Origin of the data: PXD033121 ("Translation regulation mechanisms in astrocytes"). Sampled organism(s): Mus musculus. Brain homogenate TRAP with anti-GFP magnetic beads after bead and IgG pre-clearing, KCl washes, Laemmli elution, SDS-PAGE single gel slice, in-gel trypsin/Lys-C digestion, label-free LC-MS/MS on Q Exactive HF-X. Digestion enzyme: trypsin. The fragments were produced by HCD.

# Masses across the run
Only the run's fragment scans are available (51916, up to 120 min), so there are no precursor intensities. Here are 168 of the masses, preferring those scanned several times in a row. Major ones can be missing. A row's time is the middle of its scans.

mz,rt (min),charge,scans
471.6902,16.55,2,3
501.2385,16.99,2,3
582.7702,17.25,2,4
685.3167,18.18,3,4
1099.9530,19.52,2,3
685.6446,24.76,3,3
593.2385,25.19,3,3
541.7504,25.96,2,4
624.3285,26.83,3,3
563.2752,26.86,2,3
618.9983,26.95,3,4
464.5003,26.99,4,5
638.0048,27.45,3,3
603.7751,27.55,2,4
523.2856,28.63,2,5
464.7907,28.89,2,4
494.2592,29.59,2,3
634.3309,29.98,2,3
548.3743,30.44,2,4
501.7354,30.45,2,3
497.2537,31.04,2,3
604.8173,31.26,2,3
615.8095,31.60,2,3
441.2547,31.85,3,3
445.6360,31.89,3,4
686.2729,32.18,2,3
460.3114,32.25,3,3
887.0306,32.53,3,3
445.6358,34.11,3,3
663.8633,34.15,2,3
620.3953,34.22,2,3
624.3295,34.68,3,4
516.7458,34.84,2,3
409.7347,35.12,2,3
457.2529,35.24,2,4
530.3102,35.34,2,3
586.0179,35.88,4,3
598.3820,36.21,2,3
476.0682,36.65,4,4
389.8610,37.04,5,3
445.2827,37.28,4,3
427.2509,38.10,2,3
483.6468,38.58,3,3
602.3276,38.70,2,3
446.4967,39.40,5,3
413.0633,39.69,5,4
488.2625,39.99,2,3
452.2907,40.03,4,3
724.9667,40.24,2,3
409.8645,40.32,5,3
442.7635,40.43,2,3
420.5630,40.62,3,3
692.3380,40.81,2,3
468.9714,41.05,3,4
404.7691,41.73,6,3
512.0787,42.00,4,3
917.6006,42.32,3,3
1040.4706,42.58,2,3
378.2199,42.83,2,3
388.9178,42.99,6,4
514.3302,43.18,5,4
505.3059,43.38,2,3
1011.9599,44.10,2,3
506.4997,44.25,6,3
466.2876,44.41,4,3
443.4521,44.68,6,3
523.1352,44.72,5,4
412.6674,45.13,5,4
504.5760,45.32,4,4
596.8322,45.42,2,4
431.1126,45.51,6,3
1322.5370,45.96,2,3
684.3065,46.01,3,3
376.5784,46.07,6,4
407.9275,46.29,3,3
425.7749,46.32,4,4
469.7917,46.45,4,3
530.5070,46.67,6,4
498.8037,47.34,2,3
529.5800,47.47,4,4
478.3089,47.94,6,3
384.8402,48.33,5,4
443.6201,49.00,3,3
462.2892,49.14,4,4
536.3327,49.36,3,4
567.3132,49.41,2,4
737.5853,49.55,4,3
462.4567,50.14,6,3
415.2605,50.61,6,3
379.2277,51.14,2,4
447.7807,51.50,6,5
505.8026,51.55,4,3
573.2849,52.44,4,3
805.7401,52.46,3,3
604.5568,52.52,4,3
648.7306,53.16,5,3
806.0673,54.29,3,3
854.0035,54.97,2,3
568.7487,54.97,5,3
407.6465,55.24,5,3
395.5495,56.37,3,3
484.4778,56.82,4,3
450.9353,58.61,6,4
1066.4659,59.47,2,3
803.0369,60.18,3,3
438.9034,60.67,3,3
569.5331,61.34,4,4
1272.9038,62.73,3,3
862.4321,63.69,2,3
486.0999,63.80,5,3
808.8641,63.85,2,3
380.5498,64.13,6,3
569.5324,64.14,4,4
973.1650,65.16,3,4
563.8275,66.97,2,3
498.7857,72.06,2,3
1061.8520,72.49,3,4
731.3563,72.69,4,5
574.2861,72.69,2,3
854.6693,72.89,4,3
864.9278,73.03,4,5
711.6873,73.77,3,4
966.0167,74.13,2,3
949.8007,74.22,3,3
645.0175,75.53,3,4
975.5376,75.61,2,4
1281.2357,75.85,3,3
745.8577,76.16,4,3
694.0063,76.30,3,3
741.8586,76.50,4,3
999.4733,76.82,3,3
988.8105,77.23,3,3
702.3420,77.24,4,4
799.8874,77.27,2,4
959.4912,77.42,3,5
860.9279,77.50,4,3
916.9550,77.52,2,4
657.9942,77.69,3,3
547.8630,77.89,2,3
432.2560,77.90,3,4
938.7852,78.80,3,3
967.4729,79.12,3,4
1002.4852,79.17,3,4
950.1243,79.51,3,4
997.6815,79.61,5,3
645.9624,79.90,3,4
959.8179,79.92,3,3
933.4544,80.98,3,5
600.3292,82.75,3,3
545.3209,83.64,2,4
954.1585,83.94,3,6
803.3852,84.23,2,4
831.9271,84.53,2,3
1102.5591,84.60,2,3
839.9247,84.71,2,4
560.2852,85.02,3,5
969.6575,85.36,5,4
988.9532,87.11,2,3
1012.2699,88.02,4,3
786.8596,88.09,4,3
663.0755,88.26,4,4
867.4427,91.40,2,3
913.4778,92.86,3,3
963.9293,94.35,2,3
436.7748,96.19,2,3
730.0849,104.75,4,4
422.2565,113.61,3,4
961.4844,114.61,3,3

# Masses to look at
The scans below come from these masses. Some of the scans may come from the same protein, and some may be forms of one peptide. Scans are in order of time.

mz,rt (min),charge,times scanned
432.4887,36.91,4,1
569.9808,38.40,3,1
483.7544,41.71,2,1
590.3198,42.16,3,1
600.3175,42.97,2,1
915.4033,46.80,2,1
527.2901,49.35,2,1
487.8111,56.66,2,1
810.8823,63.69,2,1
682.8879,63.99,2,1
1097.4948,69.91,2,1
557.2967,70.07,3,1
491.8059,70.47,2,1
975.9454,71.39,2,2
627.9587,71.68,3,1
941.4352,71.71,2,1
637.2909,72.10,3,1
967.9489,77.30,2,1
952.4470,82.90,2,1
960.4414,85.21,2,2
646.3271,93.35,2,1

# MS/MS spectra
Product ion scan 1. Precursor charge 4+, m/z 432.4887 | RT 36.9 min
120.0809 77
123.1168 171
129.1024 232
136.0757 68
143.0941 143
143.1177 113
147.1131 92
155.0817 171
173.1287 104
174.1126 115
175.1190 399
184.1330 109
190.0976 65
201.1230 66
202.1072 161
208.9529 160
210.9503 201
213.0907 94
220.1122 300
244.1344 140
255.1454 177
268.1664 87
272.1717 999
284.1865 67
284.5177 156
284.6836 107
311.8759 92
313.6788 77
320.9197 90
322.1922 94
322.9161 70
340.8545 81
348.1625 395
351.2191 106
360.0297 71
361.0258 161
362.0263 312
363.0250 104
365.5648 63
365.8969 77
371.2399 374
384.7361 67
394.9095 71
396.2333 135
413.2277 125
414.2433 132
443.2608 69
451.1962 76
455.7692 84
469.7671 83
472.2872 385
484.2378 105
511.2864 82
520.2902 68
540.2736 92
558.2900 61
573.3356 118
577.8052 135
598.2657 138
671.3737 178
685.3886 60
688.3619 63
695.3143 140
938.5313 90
Call: KGEKDIPGLTDTTVPR, 99%
From: Small ribosomal subunit protein eS6 (Rps6, P62754)
Marked peaks: {"175.1190": "y1", "255.1454": "y2-NH3", "268.1664": "int(IPG)", "272.1717": "y2", "371.2399": "y3", "413.2277": "b8++", "443.2608": "b4", "469.7671": "b9++", "472.2872": "y4", "484.2378": "int(PGLTD)", "511.2864": "b10-H2O++", "520.2902": "b10++", "540.2736": "b5-H2O", "558.2900": "b5", "573.3356": "y5", "577.8052": "b11++", "671.3737": "b6", "688.3619": "y6", "938.5313": "b9"}

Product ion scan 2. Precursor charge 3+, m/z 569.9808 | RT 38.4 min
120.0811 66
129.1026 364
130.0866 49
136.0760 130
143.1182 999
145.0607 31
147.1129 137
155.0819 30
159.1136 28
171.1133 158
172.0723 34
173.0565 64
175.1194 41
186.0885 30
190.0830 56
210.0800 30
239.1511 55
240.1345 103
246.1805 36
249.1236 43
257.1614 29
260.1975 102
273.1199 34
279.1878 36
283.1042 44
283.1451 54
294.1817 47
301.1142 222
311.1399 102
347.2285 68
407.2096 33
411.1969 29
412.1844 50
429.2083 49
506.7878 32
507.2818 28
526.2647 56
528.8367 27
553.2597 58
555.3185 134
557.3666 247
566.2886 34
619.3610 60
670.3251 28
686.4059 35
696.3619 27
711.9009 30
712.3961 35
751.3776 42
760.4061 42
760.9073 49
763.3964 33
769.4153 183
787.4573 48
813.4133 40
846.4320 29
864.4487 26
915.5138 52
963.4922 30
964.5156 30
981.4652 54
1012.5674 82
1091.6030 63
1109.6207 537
Call: GLN(deam)GQKPPGATEPITVK, 95%; or GLNGQ(deam)KPPGATEPITVK, 5%
The fragments leave the site open.
From: ELAV-like protein 2 (Elavl2, Q60899)
Marked peaks (first sequence): {"129.1026": "y1-H2O", "130.0866": "y1-NH3", "143.1182": "a2", "145.0607": "int(N(deam)G-CO)", "147.1129": "y1", "155.0819": "int(PG)", "171.1133": "b2", "173.0565": "int(N(deam)G)", "186.0885": "int(GQ)", "246.1805": "y2", "257.1614": "int(QK)", "279.1878": "y5++", "301.1142": "int(N(deam)GQ)", "347.2285": "y3", "429.2083": "int(N(deam)GQK)", "506.7878": "y10++", "553.2597": "int(PPGATE)", "555.3185": "y11++", "557.3666": "y5", "619.3610": "y12++", "686.4059": "y6", "696.3619": "b7", "711.9009": "y14++", "712.3961": "y14++ isotope", "760.4061": "y15-H2O++", "760.9073": "y15-NH3++", "769.4153": "y15++", "787.4573": "y7", "915.5138": "y9", "1012.5674": "y10", "1091.6030": "y11-H2O", "1109.6207": "y11"}

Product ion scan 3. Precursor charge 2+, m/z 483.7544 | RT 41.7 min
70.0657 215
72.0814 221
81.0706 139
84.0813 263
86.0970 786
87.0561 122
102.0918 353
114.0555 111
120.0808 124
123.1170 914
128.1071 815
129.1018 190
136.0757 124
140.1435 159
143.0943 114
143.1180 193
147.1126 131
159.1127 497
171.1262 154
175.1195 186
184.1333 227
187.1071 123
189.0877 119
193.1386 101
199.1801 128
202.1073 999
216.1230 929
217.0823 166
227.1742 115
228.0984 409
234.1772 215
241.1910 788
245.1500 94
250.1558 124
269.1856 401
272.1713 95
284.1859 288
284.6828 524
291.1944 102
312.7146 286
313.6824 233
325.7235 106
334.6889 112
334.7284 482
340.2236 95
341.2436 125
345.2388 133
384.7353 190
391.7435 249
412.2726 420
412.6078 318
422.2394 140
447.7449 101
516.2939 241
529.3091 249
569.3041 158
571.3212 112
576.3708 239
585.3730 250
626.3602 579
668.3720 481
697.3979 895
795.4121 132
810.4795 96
Call: (ac)-ANAPGPEIR, 90%
From: KIF-binding protein (Kifbp, Q6ZPU9)
Marked peaks: {"70.0657": "imm(P)", "86.0970": "imm(L/I)", "87.0561": "imm(N)", "114.0555": "b1", "175.1195": "y1", "228.0984": "b2", "334.6889": "y6++", "571.3212": "y5", "668.3720": "y6"}

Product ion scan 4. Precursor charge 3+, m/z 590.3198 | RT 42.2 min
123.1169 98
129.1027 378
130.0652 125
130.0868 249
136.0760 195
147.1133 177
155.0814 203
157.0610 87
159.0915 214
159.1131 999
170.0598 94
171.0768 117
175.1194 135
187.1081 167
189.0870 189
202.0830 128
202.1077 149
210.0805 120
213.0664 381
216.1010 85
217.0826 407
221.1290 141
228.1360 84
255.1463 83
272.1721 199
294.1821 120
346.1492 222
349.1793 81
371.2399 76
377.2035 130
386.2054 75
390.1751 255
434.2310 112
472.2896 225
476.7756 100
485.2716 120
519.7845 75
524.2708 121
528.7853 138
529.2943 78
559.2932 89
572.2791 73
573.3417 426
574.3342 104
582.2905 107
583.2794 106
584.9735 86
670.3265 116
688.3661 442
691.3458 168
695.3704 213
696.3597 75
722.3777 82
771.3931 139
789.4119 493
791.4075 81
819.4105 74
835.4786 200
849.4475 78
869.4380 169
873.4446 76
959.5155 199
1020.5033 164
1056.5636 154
Compared with scan 1, this peptide measures about 42.01 Da heavier. Recurring here: that scan's y1, y2, y3, y4, y5 and y6. Shifted by that mass, divided by the ion's charge: scan 1's b4 to 485.2716, b8++ to 434.2310.
Call: (ac)-KGEKDIPGLTDTTVPR, 80%
From: Small ribosomal subunit protein eS6 (Rps6, P62754), if the peptide is right
Marked peaks: {"175.1194": "y1", "228.1360": "b2", "255.1463": "y2-NH3", "272.1721": "y2", "371.2399": "y3", "386.2054": "y7-H2O++", "434.2310": "b8++", "472.2896": "y4", "485.2716": "b4", "519.7845": "y10-H2O++", "528.7853": "y10++", "573.3417": "y5", "582.2905": "b5-H2O", "583.2794": "b5-NH3", "688.3661": "y6", "691.3458": "b13-NH3++", "695.3704": "b6-H2O", "696.3597": "b6-NH3", "771.3931": "y7-H2O", "789.4119": "y7", "791.4075": "y15-NH3++", "849.4475": "b8-H2O", "959.5155": "y9", "1056.5636": "y10"}

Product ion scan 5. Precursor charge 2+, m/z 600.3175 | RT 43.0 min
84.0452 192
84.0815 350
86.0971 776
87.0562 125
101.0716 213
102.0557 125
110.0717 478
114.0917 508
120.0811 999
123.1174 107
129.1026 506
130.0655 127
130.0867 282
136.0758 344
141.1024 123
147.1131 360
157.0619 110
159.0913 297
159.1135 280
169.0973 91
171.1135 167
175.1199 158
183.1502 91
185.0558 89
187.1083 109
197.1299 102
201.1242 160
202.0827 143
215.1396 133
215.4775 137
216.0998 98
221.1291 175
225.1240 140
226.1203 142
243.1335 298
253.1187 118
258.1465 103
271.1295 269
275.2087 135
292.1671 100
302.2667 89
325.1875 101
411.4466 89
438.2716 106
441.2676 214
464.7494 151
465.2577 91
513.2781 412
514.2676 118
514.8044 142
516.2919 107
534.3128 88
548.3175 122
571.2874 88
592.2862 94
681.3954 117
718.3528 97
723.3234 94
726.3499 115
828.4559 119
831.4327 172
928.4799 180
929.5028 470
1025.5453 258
Call: (ac)-VETFSGVYKK, 85%
From: Small ribosomal subunit protein eS7 (Rps7, P62082)
Marked peaks: {"84.0452": "imm(E-H2O)", "84.0815": "imm(K-NH3)", "102.0557": "imm(E)", "114.0917": "a1", "120.0811": "imm(F)", "129.1026": "y1-H2O", "130.0867": "y1-NH3", "136.0758": "imm(Y)", "147.1131": "y1", "243.1335": "a2", "253.1187": "b2-H2O", "271.1295": "b2", "275.2087": "y2", "438.2716": "y3", "465.2577": "y8++", "681.3954": "y6", "828.4559": "y7", "929.5028": "y8"}

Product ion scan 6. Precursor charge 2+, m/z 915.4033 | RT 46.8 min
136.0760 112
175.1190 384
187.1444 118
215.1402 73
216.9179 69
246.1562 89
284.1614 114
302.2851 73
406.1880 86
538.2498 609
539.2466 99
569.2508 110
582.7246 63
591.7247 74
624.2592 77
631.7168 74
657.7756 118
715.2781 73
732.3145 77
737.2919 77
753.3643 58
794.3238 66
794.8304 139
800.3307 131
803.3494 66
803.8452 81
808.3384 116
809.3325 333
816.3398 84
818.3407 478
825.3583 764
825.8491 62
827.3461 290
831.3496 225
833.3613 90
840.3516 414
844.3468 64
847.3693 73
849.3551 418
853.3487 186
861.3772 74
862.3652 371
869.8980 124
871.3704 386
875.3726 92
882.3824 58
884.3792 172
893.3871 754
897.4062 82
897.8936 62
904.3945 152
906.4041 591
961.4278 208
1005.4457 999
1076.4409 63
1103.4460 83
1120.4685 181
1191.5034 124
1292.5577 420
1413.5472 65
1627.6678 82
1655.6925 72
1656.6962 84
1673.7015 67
Call: ITSVDTADTATYYC(cam)AR + a sodium ion in place of a proton (+21.982 Da) (site open), 90%
From: Immunoglobulin heavy variable V8-12 (Ighv8-12, A0A0G2JDE1)
Marked peaks: {"136.0760": "imm(Y)", "175.1190": "y1", "187.1444": "a2", "215.1402": "b2", "246.1562": "y2", "284.1614": "b3-H2O", "406.1880": "y3", "538.2498": "b5", "569.2508": "y4", "715.2781": "y12++", "732.3145": "y5", "808.3384": "y14++", "816.3398": "y6-NH3", "825.3583": "b8", "833.3613": "y6", "904.3945": "y7", "906.4041": "prec-H2O++", "1005.4457": "y8", "1103.4460": "y9-NH3", "1120.4685": "y9", "1191.5034": "y10", "1292.5577": "y11", "1655.6925": "b15", "1656.6962": "b15 isotope"}

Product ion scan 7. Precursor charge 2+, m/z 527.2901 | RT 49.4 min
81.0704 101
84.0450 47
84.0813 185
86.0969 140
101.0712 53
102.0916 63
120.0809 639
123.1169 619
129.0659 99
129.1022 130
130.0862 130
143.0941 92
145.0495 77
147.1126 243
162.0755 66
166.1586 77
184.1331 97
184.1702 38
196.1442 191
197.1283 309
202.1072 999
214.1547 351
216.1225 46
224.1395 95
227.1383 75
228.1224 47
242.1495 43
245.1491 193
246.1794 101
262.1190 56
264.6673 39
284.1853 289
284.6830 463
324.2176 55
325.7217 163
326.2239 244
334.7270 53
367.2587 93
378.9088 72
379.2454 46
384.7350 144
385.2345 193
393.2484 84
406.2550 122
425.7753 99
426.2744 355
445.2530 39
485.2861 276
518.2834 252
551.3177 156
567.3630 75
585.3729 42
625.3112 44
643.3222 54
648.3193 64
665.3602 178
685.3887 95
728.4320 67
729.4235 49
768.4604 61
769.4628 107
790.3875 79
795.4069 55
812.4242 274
Call: QIFNGTFVK, 99%
From: Large ribosomal subunit protein uL30 (Rpl7, P14148)
Marked peaks: {"84.0450": "imm(Q-NH3)", "84.0813": "imm(K-NH3)", "86.0969": "imm(L/I)", "101.0712": "a1", "120.0809": "imm(F)", "129.1022": "y1-H2O", "130.0862": "y1-NH3", "147.1126": "y1", "214.1547": "a2", "224.1395": "b2-H2O", "242.1495": "b2", "246.1794": "y2", "393.2484": "y3", "518.2834": "prec-H2O++", "551.3177": "y5", "643.3222": "b6-H2O", "665.3602": "y6", "790.3875": "b7-H2O", "795.4069": "y7-NH3", "812.4242": "y7"}

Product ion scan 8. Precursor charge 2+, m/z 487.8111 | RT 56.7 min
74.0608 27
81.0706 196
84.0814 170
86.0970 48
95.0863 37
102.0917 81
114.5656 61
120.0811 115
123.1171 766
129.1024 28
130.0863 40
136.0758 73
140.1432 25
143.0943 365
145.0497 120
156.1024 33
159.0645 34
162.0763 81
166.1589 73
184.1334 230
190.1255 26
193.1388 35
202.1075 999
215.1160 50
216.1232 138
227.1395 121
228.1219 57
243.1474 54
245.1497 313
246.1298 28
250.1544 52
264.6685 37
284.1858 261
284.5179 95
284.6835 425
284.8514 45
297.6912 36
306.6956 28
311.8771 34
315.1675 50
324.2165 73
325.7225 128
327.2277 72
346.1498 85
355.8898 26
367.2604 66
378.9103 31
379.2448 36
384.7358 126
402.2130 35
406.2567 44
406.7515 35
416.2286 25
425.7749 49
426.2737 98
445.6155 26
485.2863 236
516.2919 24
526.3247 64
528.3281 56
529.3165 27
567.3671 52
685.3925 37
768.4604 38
Call: GKGLALFIR, 60%
From: Dolichyl pyrophosphate Man9GlcNAc2 alpha-1,3-glucosyltransferase (Alg6, Q3TAE8), if the peptide is right
Marked peaks: {"84.0814": "imm(K-NH3)", "86.0970": "imm(L/I)", "120.0811": "imm(F)", "243.1474": "b3"}

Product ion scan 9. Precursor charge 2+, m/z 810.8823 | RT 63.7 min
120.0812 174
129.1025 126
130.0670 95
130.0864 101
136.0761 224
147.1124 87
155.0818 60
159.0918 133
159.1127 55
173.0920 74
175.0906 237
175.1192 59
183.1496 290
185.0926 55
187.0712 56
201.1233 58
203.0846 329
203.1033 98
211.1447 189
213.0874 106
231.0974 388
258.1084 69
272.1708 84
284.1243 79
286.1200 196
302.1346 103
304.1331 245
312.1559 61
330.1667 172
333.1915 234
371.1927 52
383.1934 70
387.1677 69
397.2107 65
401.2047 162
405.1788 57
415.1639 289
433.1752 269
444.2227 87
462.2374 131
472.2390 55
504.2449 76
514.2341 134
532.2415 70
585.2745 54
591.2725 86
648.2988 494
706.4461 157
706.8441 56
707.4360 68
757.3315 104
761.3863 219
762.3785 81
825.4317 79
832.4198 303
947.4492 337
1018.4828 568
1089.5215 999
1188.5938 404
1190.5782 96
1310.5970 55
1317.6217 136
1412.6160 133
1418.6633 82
Call: MATEVAADALGEEWK, 99%
From: Small ribosomal subunit protein eS6 (Rps6, P62754)
Marked peaks: {"129.1025": "y1-H2O", "130.0864": "y1-NH3", "147.1124": "y1", "155.0818": "int(AT-H2O)", "159.0918": "imm(W)", "173.0920": "int(AT)", "175.0906": "a2", "187.0712": "int(AD)", "203.0846": "b2", "203.1033": "int(TE-CO)", "213.0874": "int(TE-H2O)", "231.0974": "int(TE)", "258.1084": "int(AAD)", "284.1243": "int(ATE-H2O)", "286.1200": "b3-H2O", "302.1346": "int(ATE)", "304.1331": "b3", "312.1559": "int(TEV-H2O)", "330.1667": "int(TEV)", "333.1915": "y2", "371.1927": "int(EVAA)", "401.2047": "int(ATEV)", "405.1788": "a4", "415.1639": "b4-H2O", "433.1752": "b4", "444.2227": "y3-H2O", "462.2374": "y3", "504.2449": "a5", "514.2341": "b5-H2O", "532.2415": "b5", "585.2745": "b6-H2O", "591.2725": "y4", "648.2988": "y5", "761.3863": "y6", "832.4198": "y7", "947.4492": "y8", "1018.4828": "y9", "1089.5215": "y10", "1188.5938": "y11", "1317.6217": "y12", "1418.6633": "y13"}

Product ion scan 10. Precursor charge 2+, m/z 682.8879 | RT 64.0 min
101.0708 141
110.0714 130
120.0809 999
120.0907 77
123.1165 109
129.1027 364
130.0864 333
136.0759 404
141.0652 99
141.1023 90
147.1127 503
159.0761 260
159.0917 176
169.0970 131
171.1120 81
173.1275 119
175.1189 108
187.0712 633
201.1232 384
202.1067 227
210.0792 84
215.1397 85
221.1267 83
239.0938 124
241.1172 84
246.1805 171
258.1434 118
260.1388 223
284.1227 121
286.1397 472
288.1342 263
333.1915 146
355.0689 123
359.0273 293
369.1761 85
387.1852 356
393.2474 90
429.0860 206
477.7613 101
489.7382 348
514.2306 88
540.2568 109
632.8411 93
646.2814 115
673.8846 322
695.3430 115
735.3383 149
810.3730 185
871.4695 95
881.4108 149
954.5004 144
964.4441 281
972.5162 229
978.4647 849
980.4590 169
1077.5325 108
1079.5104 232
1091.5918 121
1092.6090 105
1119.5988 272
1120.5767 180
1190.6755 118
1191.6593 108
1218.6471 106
Call: unknown

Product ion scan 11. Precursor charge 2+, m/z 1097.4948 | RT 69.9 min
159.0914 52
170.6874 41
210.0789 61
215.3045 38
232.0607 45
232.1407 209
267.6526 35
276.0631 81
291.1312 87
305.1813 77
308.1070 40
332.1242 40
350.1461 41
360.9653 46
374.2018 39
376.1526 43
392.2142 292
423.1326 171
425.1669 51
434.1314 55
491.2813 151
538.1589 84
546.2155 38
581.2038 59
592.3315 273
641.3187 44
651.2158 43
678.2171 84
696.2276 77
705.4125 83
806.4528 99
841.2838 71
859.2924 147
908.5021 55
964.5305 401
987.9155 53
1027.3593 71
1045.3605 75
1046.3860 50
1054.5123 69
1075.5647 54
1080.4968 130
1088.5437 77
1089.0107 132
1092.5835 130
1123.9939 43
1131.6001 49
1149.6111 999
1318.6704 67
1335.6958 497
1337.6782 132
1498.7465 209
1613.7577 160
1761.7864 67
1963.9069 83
Call: not identified

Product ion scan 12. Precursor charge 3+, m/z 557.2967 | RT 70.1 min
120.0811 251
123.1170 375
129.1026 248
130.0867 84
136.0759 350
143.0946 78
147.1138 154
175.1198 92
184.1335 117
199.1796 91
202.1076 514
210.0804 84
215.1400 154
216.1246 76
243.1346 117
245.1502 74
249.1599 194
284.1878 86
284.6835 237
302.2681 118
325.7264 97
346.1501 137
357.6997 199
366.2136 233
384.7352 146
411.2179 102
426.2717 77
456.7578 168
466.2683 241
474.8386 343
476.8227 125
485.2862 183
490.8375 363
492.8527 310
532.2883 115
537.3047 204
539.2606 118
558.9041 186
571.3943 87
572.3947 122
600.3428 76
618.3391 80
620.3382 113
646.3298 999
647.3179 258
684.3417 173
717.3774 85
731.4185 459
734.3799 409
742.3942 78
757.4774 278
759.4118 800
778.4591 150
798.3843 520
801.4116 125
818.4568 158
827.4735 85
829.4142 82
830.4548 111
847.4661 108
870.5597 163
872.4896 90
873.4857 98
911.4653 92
Call: FRLDNLLNM(ox)AYGVK, 99%
From: ELAV-like protein 4 (Elavl4, Q61701) (or a close relative)
Marked peaks: {"120.0811": "imm(F)", "129.1026": "y1-H2O", "130.0867": "y1-NH3", "136.0759": "imm(Y)", "147.1138": "y1", "466.2683": "y4", "532.2883": "b4", "537.3047": "y5", "618.3391": "a5", "620.3382": "y6-CH4SO", "646.3298": "b5", "684.3417": "y6", "731.4185": "a6", "734.3799": "y7-CH4SO", "742.3942": "b6-NH3", "759.4118": "b6", "798.3843": "y7", "847.4661": "y8-CH4SO", "872.4896": "b7", "873.4857": "b7 isotope", "911.4653": "y8"}

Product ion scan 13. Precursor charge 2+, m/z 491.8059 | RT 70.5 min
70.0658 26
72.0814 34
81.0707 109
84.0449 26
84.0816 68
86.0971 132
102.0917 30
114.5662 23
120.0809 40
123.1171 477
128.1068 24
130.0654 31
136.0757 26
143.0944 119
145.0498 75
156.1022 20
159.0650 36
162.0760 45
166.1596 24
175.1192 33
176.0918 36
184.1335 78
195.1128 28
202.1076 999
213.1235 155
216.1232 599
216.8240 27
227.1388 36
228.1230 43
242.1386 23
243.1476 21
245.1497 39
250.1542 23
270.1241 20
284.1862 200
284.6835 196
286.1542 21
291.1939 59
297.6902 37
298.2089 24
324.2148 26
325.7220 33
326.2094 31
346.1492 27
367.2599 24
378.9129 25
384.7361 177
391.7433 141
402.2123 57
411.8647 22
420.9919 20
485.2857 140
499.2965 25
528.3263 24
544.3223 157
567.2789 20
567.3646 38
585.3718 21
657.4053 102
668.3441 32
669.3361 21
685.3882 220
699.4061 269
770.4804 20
Call: (ac)-LGIIGVVNR, 40%
From: Dynamin-1-like protein (Dnm1l, Q8K1M6), if the peptide is right
Marked peaks: {"72.0814": "imm(V)", "86.0971": "imm(L/I)", "128.1068": "a1", "156.1022": "b1", "175.1192": "y1", "195.1128": "b2-H2O", "213.1235": "b2", "326.2094": "b3", "544.3223": "y5", "657.4053": "y6"}

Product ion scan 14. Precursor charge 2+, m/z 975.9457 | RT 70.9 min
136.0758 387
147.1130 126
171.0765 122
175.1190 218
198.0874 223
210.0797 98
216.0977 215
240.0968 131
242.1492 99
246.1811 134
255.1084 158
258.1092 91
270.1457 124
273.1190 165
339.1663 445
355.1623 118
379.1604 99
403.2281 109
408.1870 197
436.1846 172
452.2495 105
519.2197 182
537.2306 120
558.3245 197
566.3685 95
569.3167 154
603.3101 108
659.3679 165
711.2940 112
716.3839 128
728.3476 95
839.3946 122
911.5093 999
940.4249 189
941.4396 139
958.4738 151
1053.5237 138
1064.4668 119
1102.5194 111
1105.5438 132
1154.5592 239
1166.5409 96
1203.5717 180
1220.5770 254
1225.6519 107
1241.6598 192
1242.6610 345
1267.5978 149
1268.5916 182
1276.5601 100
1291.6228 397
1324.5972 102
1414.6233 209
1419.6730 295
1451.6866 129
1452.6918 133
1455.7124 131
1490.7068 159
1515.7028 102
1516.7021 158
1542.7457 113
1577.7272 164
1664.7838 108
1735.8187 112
Call: (cam)-ASGYTFTTYWM(ox)HWVK, 55%
From: ScFv 6H8 protein (scFv 6H8, Q7TQM2), if the peptide is right
Marked peaks: {"136.0758": "imm(Y)", "147.1130": "y1", "198.0874": "b2-H2O", "216.0977": "b2", "246.1811": "y2", "255.1084": "b3-H2O", "273.1190": "b3", "408.1870": "a4", "436.1846": "b4", "519.2197": "b5-H2O", "537.2306": "b5", "569.3167": "y4", "1166.5409": "y8", "1267.5978": "y9", "1268.5916": "y9 isotope", "1515.7028": "y11", "1516.7021": "y11 isotope", "1735.8187": "y13"}

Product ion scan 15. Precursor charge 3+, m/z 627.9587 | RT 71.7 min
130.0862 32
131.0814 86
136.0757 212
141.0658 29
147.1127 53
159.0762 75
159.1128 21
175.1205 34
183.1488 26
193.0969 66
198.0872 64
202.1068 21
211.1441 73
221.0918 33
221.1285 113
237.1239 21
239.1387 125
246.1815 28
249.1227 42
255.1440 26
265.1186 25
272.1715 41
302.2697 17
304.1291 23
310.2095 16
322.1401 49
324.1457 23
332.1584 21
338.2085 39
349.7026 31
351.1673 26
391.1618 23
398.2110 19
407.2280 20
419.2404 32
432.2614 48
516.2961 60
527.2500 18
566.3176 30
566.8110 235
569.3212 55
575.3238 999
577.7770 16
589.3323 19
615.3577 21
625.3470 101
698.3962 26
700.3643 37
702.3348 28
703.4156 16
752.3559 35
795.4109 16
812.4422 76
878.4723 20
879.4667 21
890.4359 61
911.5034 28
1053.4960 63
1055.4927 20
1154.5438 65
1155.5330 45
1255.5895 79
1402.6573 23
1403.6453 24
Call: ASGYTFTTYW(kyn)MHWVK, 90%
From: ScFv 6H8 protein (scFv 6H8, Q7TQM2)
Marked peaks: {"130.0862": "y1-NH3", "131.0814": "a2", "136.0757": "imm(Y)", "141.0658": "b2-H2O", "147.1127": "y1", "159.0762": "b2", "198.0872": "b3-H2O", "246.1815": "y2", "304.1291": "int(GYT-H2O)", "322.1401": "int(GYT)", "432.2614": "y3", "527.2500": "y7++", "569.3212": "y4", "577.7770": "y8++", "700.3643": "y5", "752.3559": "y11++", "890.4359": "y6", "1053.4960": "y7", "1154.5438": "y8", "1255.5895": "y9", "1402.6573": "y10"}

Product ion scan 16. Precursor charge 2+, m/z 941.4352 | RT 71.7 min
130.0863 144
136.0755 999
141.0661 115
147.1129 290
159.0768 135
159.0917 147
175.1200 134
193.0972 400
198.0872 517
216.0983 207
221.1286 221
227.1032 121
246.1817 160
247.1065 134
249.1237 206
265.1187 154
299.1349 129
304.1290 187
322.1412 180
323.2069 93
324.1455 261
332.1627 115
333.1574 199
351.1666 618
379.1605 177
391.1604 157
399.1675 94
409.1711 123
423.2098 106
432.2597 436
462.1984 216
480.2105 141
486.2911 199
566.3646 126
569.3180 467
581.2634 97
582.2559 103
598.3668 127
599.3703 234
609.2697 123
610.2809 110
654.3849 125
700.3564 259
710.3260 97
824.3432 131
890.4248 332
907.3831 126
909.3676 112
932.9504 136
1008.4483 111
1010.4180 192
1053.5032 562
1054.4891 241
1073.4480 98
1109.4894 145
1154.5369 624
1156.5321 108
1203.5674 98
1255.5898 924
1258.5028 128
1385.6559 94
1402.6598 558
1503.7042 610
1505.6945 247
The same neutral mass as scan 15, at another charge and at about the same time. Shared peaks include that scan's y3, y4, y5, y6, y7, y8, y9 and y10.
Call: ASGYTFTTYW(kyn)MHWVK, 90%
From: ScFv 6H8 protein (scFv 6H8, Q7TQM2)
Marked peaks: {"130.0863": "y1-NH3", "136.0755": "imm(Y)", "141.0661": "b2-H2O", "147.1129": "y1", "159.0768": "b2", "159.0917": "imm(W)", "198.0872": "b3-H2O", "216.0983": "b3", "221.1286": "int(TF-CO)", "246.1817": "y2", "247.1065": "int(YT-H2O)", "249.1237": "int(TF)", "265.1187": "int(YT)", "304.1290": "int(GYT-H2O)", "322.1412": "int(GYT)", "324.1455": "int(HW)", "351.1666": "a4", "379.1605": "b4", "409.1711": "int(SGYT)", "423.2098": "int(HWV)", "432.2597": "y3", "462.1984": "b5-H2O", "480.2105": "b5", "569.3180": "y4", "609.2697": "b6-H2O", "700.3564": "y5", "710.3260": "b7-H2O", "890.4248": "y6", "1053.5032": "y7", "1154.5369": "y8", "1255.5898": "y9", "1385.6559": "y10-NH3", "1402.6598": "y10", "1503.7042": "y11"}

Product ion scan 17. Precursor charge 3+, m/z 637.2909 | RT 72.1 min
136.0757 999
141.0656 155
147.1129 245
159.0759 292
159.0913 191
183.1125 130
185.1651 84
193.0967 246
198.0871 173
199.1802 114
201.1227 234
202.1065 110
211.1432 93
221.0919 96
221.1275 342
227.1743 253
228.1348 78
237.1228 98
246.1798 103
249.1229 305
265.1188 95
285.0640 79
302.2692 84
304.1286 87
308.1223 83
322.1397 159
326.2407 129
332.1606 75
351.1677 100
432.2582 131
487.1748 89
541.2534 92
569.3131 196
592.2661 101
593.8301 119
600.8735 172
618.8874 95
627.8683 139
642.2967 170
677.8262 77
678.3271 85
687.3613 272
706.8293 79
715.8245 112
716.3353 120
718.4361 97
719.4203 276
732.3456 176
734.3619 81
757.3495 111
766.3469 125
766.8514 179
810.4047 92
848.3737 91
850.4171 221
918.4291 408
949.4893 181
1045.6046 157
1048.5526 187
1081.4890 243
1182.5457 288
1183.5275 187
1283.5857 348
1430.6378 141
Compared with scan 16, the neutral mass is about 28.00 Da heavier. The peaks in common include that scan's b2, y1, y2, y3 and y4. Shifted by that mass: scan 16's y6 to 918.4291, y7 to 1081.4890, y8 to 1182.5457, y9 to 1283.5857, y10 to 1430.6378.
Call: ASGYTFTTYWM(diox)HWVK, 85%; or ASGYTFTTYW(diox)MHWVK, 5%
The fragments leave the site open.
From: ScFv 6H8 protein (scFv 6H8, Q7TQM2)
Marked peaks (first sequence): {"136.0757": "imm(Y)", "141.0656": "b2-H2O", "147.1129": "y1", "159.0759": "b2", "159.0913": "imm(W)", "193.0967": "int(GY-CO)", "198.0871": "b3-H2O", "221.0919": "int(GY)", "221.1275": "int(TF-CO)", "237.1228": "int(YT-CO)", "246.1798": "y2", "249.1229": "int(TF)", "265.1188": "int(YT)", "304.1286": "int(GYT-H2O)", "308.1223": "int(SGY)", "322.1397": "int(GYT)", "432.2582": "y3", "487.1748": "int(WM(diox)H)", "541.2534": "y7++", "569.3131": "y4", "642.2967": "y9++", "706.8293": "y10-H2O++", "715.8245": "y10++", "732.3456": "y5", "757.3495": "y11-H2O++", "766.3469": "y11++", "766.8514": "y11++ isotope", "918.4291": "y6", "1081.4890": "y7", "1182.5457": "y8", "1283.5857": "y9", "1430.6378": "y10"}

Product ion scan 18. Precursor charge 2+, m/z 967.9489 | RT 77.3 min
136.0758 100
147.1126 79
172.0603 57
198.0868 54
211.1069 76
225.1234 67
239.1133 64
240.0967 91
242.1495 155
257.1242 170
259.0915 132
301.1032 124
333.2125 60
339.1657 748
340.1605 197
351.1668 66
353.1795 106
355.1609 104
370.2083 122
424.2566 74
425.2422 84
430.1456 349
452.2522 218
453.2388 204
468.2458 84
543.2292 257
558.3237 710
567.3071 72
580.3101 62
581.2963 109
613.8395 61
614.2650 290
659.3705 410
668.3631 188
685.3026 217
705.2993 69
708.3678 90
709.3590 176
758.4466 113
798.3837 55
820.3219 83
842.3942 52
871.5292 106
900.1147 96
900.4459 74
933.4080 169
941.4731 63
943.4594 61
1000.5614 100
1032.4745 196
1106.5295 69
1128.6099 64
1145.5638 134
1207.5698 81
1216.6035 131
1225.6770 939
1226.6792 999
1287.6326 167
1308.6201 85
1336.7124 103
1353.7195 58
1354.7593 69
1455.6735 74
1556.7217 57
Call: ASGYTFTTYWM(cam)HWVK, 25%; or ASGYTFTTYWMH(cam)WVK, 10%
The fragments leave the site open.
From: ScFv 6H8 protein (scFv 6H8, Q7TQM2), if the peptide is right
Marked peaks (first sequence): {"136.0758": "imm(Y)", "147.1126": "y1", "198.0868": "b3-H2O", "943.4594": "y6", "1106.5295": "y7", "1207.5698": "y8", "1308.6201": "y9", "1455.6735": "y10", "1556.7217": "y11"}

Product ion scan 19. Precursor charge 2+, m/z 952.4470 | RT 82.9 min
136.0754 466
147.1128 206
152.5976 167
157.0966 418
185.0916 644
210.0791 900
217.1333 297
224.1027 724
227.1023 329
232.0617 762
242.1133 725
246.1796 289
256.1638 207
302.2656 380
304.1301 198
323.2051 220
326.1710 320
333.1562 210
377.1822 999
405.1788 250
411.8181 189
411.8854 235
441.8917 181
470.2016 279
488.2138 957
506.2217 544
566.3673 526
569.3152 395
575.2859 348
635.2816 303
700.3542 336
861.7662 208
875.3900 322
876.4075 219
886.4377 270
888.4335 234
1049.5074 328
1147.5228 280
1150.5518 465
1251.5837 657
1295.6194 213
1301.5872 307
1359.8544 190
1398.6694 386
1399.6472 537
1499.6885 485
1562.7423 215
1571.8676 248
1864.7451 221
Against scan 17, this peptide measures about 5.97 Da lighter. Shared peaks include that scan's y1, y2 and y4.
Call: (+26)-ASGYTFTTYWMHWVK, 90%
From: ScFv 6H8 protein (scFv 6H8, Q7TQM2)
Marked peaks: {"136.0754": "imm(Y)", "147.1128": "y1", "157.0966": "a2", "185.0916": "b2", "224.1027": "b3-H2O", "242.1133": "b3", "246.1796": "y2", "377.1822": "a4", "405.1788": "b4", "488.2138": "b5-H2O", "506.2217": "b5", "569.3152": "y4", "635.2816": "b6-H2O", "700.3542": "y5", "886.4377": "y6", "1049.5074": "y7", "1150.5518": "y8", "1251.5837": "y9", "1398.6694": "y10", "1499.6885": "y11"}

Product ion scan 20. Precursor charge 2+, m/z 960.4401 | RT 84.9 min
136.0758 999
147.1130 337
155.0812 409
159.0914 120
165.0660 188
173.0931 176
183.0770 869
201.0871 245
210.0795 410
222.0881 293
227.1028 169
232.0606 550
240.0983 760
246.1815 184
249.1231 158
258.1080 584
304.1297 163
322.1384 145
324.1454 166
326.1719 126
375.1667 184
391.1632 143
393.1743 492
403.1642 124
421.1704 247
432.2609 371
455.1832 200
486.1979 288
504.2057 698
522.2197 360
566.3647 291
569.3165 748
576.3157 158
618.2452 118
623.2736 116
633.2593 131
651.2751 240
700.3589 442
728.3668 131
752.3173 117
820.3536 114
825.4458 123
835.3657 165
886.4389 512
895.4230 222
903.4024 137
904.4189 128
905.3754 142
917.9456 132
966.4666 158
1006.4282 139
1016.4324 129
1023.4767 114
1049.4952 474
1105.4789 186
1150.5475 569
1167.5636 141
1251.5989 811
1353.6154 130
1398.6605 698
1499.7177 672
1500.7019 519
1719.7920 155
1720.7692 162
Against scan 17, the neutral mass is about 10.01 Da heavier. Recurring here: scan 17's y1, y2, y3 and y4.
Call: (ac)-ASGYTFTTYWMHWVK, 90%
From: ScFv 6H8 protein (scFv 6H8, Q7TQM2)
Marked peaks: {"136.0758": "imm(Y)", "147.1130": "y1", "159.0914": "imm(W)", "173.0931": "a2", "183.0770": "b2-H2O", "201.0871": "b2", "240.0983": "b3-H2O", "246.1815": "y2", "249.1231": "int(TF)", "258.1080": "b3", "304.1297": "int(GYT-H2O)", "322.1384": "int(GYT)", "324.1454": "int(HW)", "393.1743": "a4", "403.1642": "b4-H2O", "421.1704": "b4", "432.2609": "y3", "455.1832": "int(WMH)", "504.2057": "b5-H2O", "522.2197": "b5", "569.3165": "y4", "618.2452": "int(YWMH)", "651.2751": "b6-H2O", "700.3589": "y5", "752.3173": "b7-H2O", "886.4389": "y6", "1016.4324": "b9-H2O", "1049.4952": "y7", "1150.5475": "y8", "1251.5989": "y9", "1398.6605": "y10", "1499.7177": "y11", "1719.7920": "y13"}

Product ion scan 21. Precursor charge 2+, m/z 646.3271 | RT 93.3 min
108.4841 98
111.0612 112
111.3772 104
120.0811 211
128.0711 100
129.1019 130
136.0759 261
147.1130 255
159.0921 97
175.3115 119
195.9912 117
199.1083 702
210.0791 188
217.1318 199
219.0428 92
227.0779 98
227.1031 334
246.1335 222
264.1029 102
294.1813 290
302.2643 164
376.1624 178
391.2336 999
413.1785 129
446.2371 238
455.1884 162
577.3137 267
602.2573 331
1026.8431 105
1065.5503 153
Call: (+26)-EANNFLWPFK, 90%
From: Large ribosomal subunit protein uL30 (Rpl7, P14148)
Marked peaks: {"120.0811": "imm(F)", "128.0711": "a1", "129.1019": "y1-H2O", "147.1130": "y1", "159.0921": "imm(W)", "199.1083": "a2", "227.1031": "b2", "294.1813": "y2", "376.1624": "int(NNF)", "391.2336": "y3", "455.1884": "b4", "577.3137": "y4", "602.2573": "b5", "1065.5503": "y8"}

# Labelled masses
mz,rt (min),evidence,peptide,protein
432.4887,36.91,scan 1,KGEKDIPGLTDTTVPR,Rps6
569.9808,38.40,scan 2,GLN(deam)GQKPPGATEPITVK (site uncertain),Elavl2
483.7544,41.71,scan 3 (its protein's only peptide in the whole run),(ac)-ANAPGPEIR,Kifbp (rests on one peptide)
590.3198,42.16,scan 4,(ac)-KGEKDIPGLTDTTVPR (uncertain),"Rps6, if the peptide is right"
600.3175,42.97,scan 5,(ac)-VETFSGVYKK,Rps7
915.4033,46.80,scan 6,ITSVDTADTATYYC(cam)AR with a sodium ion in place of a proton (+21.982 Da) (unlocalised),Ighv8-12
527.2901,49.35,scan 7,QIFNGTFVK,Rpl7
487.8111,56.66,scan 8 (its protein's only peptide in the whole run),GKGLALFIR (uncertain),"Alg6, if the peptide is right (rests on one peptide)"
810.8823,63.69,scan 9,MATEVAADALGEEWK,Rps6
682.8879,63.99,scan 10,no label,-
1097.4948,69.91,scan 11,no label,-
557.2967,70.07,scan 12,FRLDNLLNM(ox)AYGVK,Elavl4 (or a close relative)
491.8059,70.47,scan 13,(ac)-LGIIGVVNR (only a guess),"Dnm1l, if the peptide is right"
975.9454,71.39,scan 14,(cam)-ASGYTFTTYWM(ox)HWVK (uncertain),"scFv 6H8, if the peptide is right"
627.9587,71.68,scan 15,ASGYTFTTYW(kyn)MHWVK,scFv 6H8
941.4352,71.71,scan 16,ASGYTFTTYW(kyn)MHWVK,scFv 6H8
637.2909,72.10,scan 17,ASGYTFTTYWM(diox)HWVK (site uncertain),scFv 6H8
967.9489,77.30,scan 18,ASGYTFTTYWM(cam)HWVK (only a guess),"scFv 6H8, if the peptide is right"
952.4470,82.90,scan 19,(+26)-ASGYTFTTYWMHWVK,scFv 6H8
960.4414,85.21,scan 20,(ac)-ASGYTFTTYWMHWVK,scFv 6H8
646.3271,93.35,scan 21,(+26)-EANNFLWPFK,Rpl7

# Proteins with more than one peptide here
- Scans 1 and 9: 2 peptides of Small ribosomal subunit protein eS6 (Rps6, P62754). These scans cover residues 32-46 and 116-131 of its 249 residues. Scan 4 may belong here too.
- Scans 7 and 21: 2 peptides of Large ribosomal subunit protein uL30 (Rpl7, P14148). These scans cover residues 138-146 and 225-234 of its 270 residues.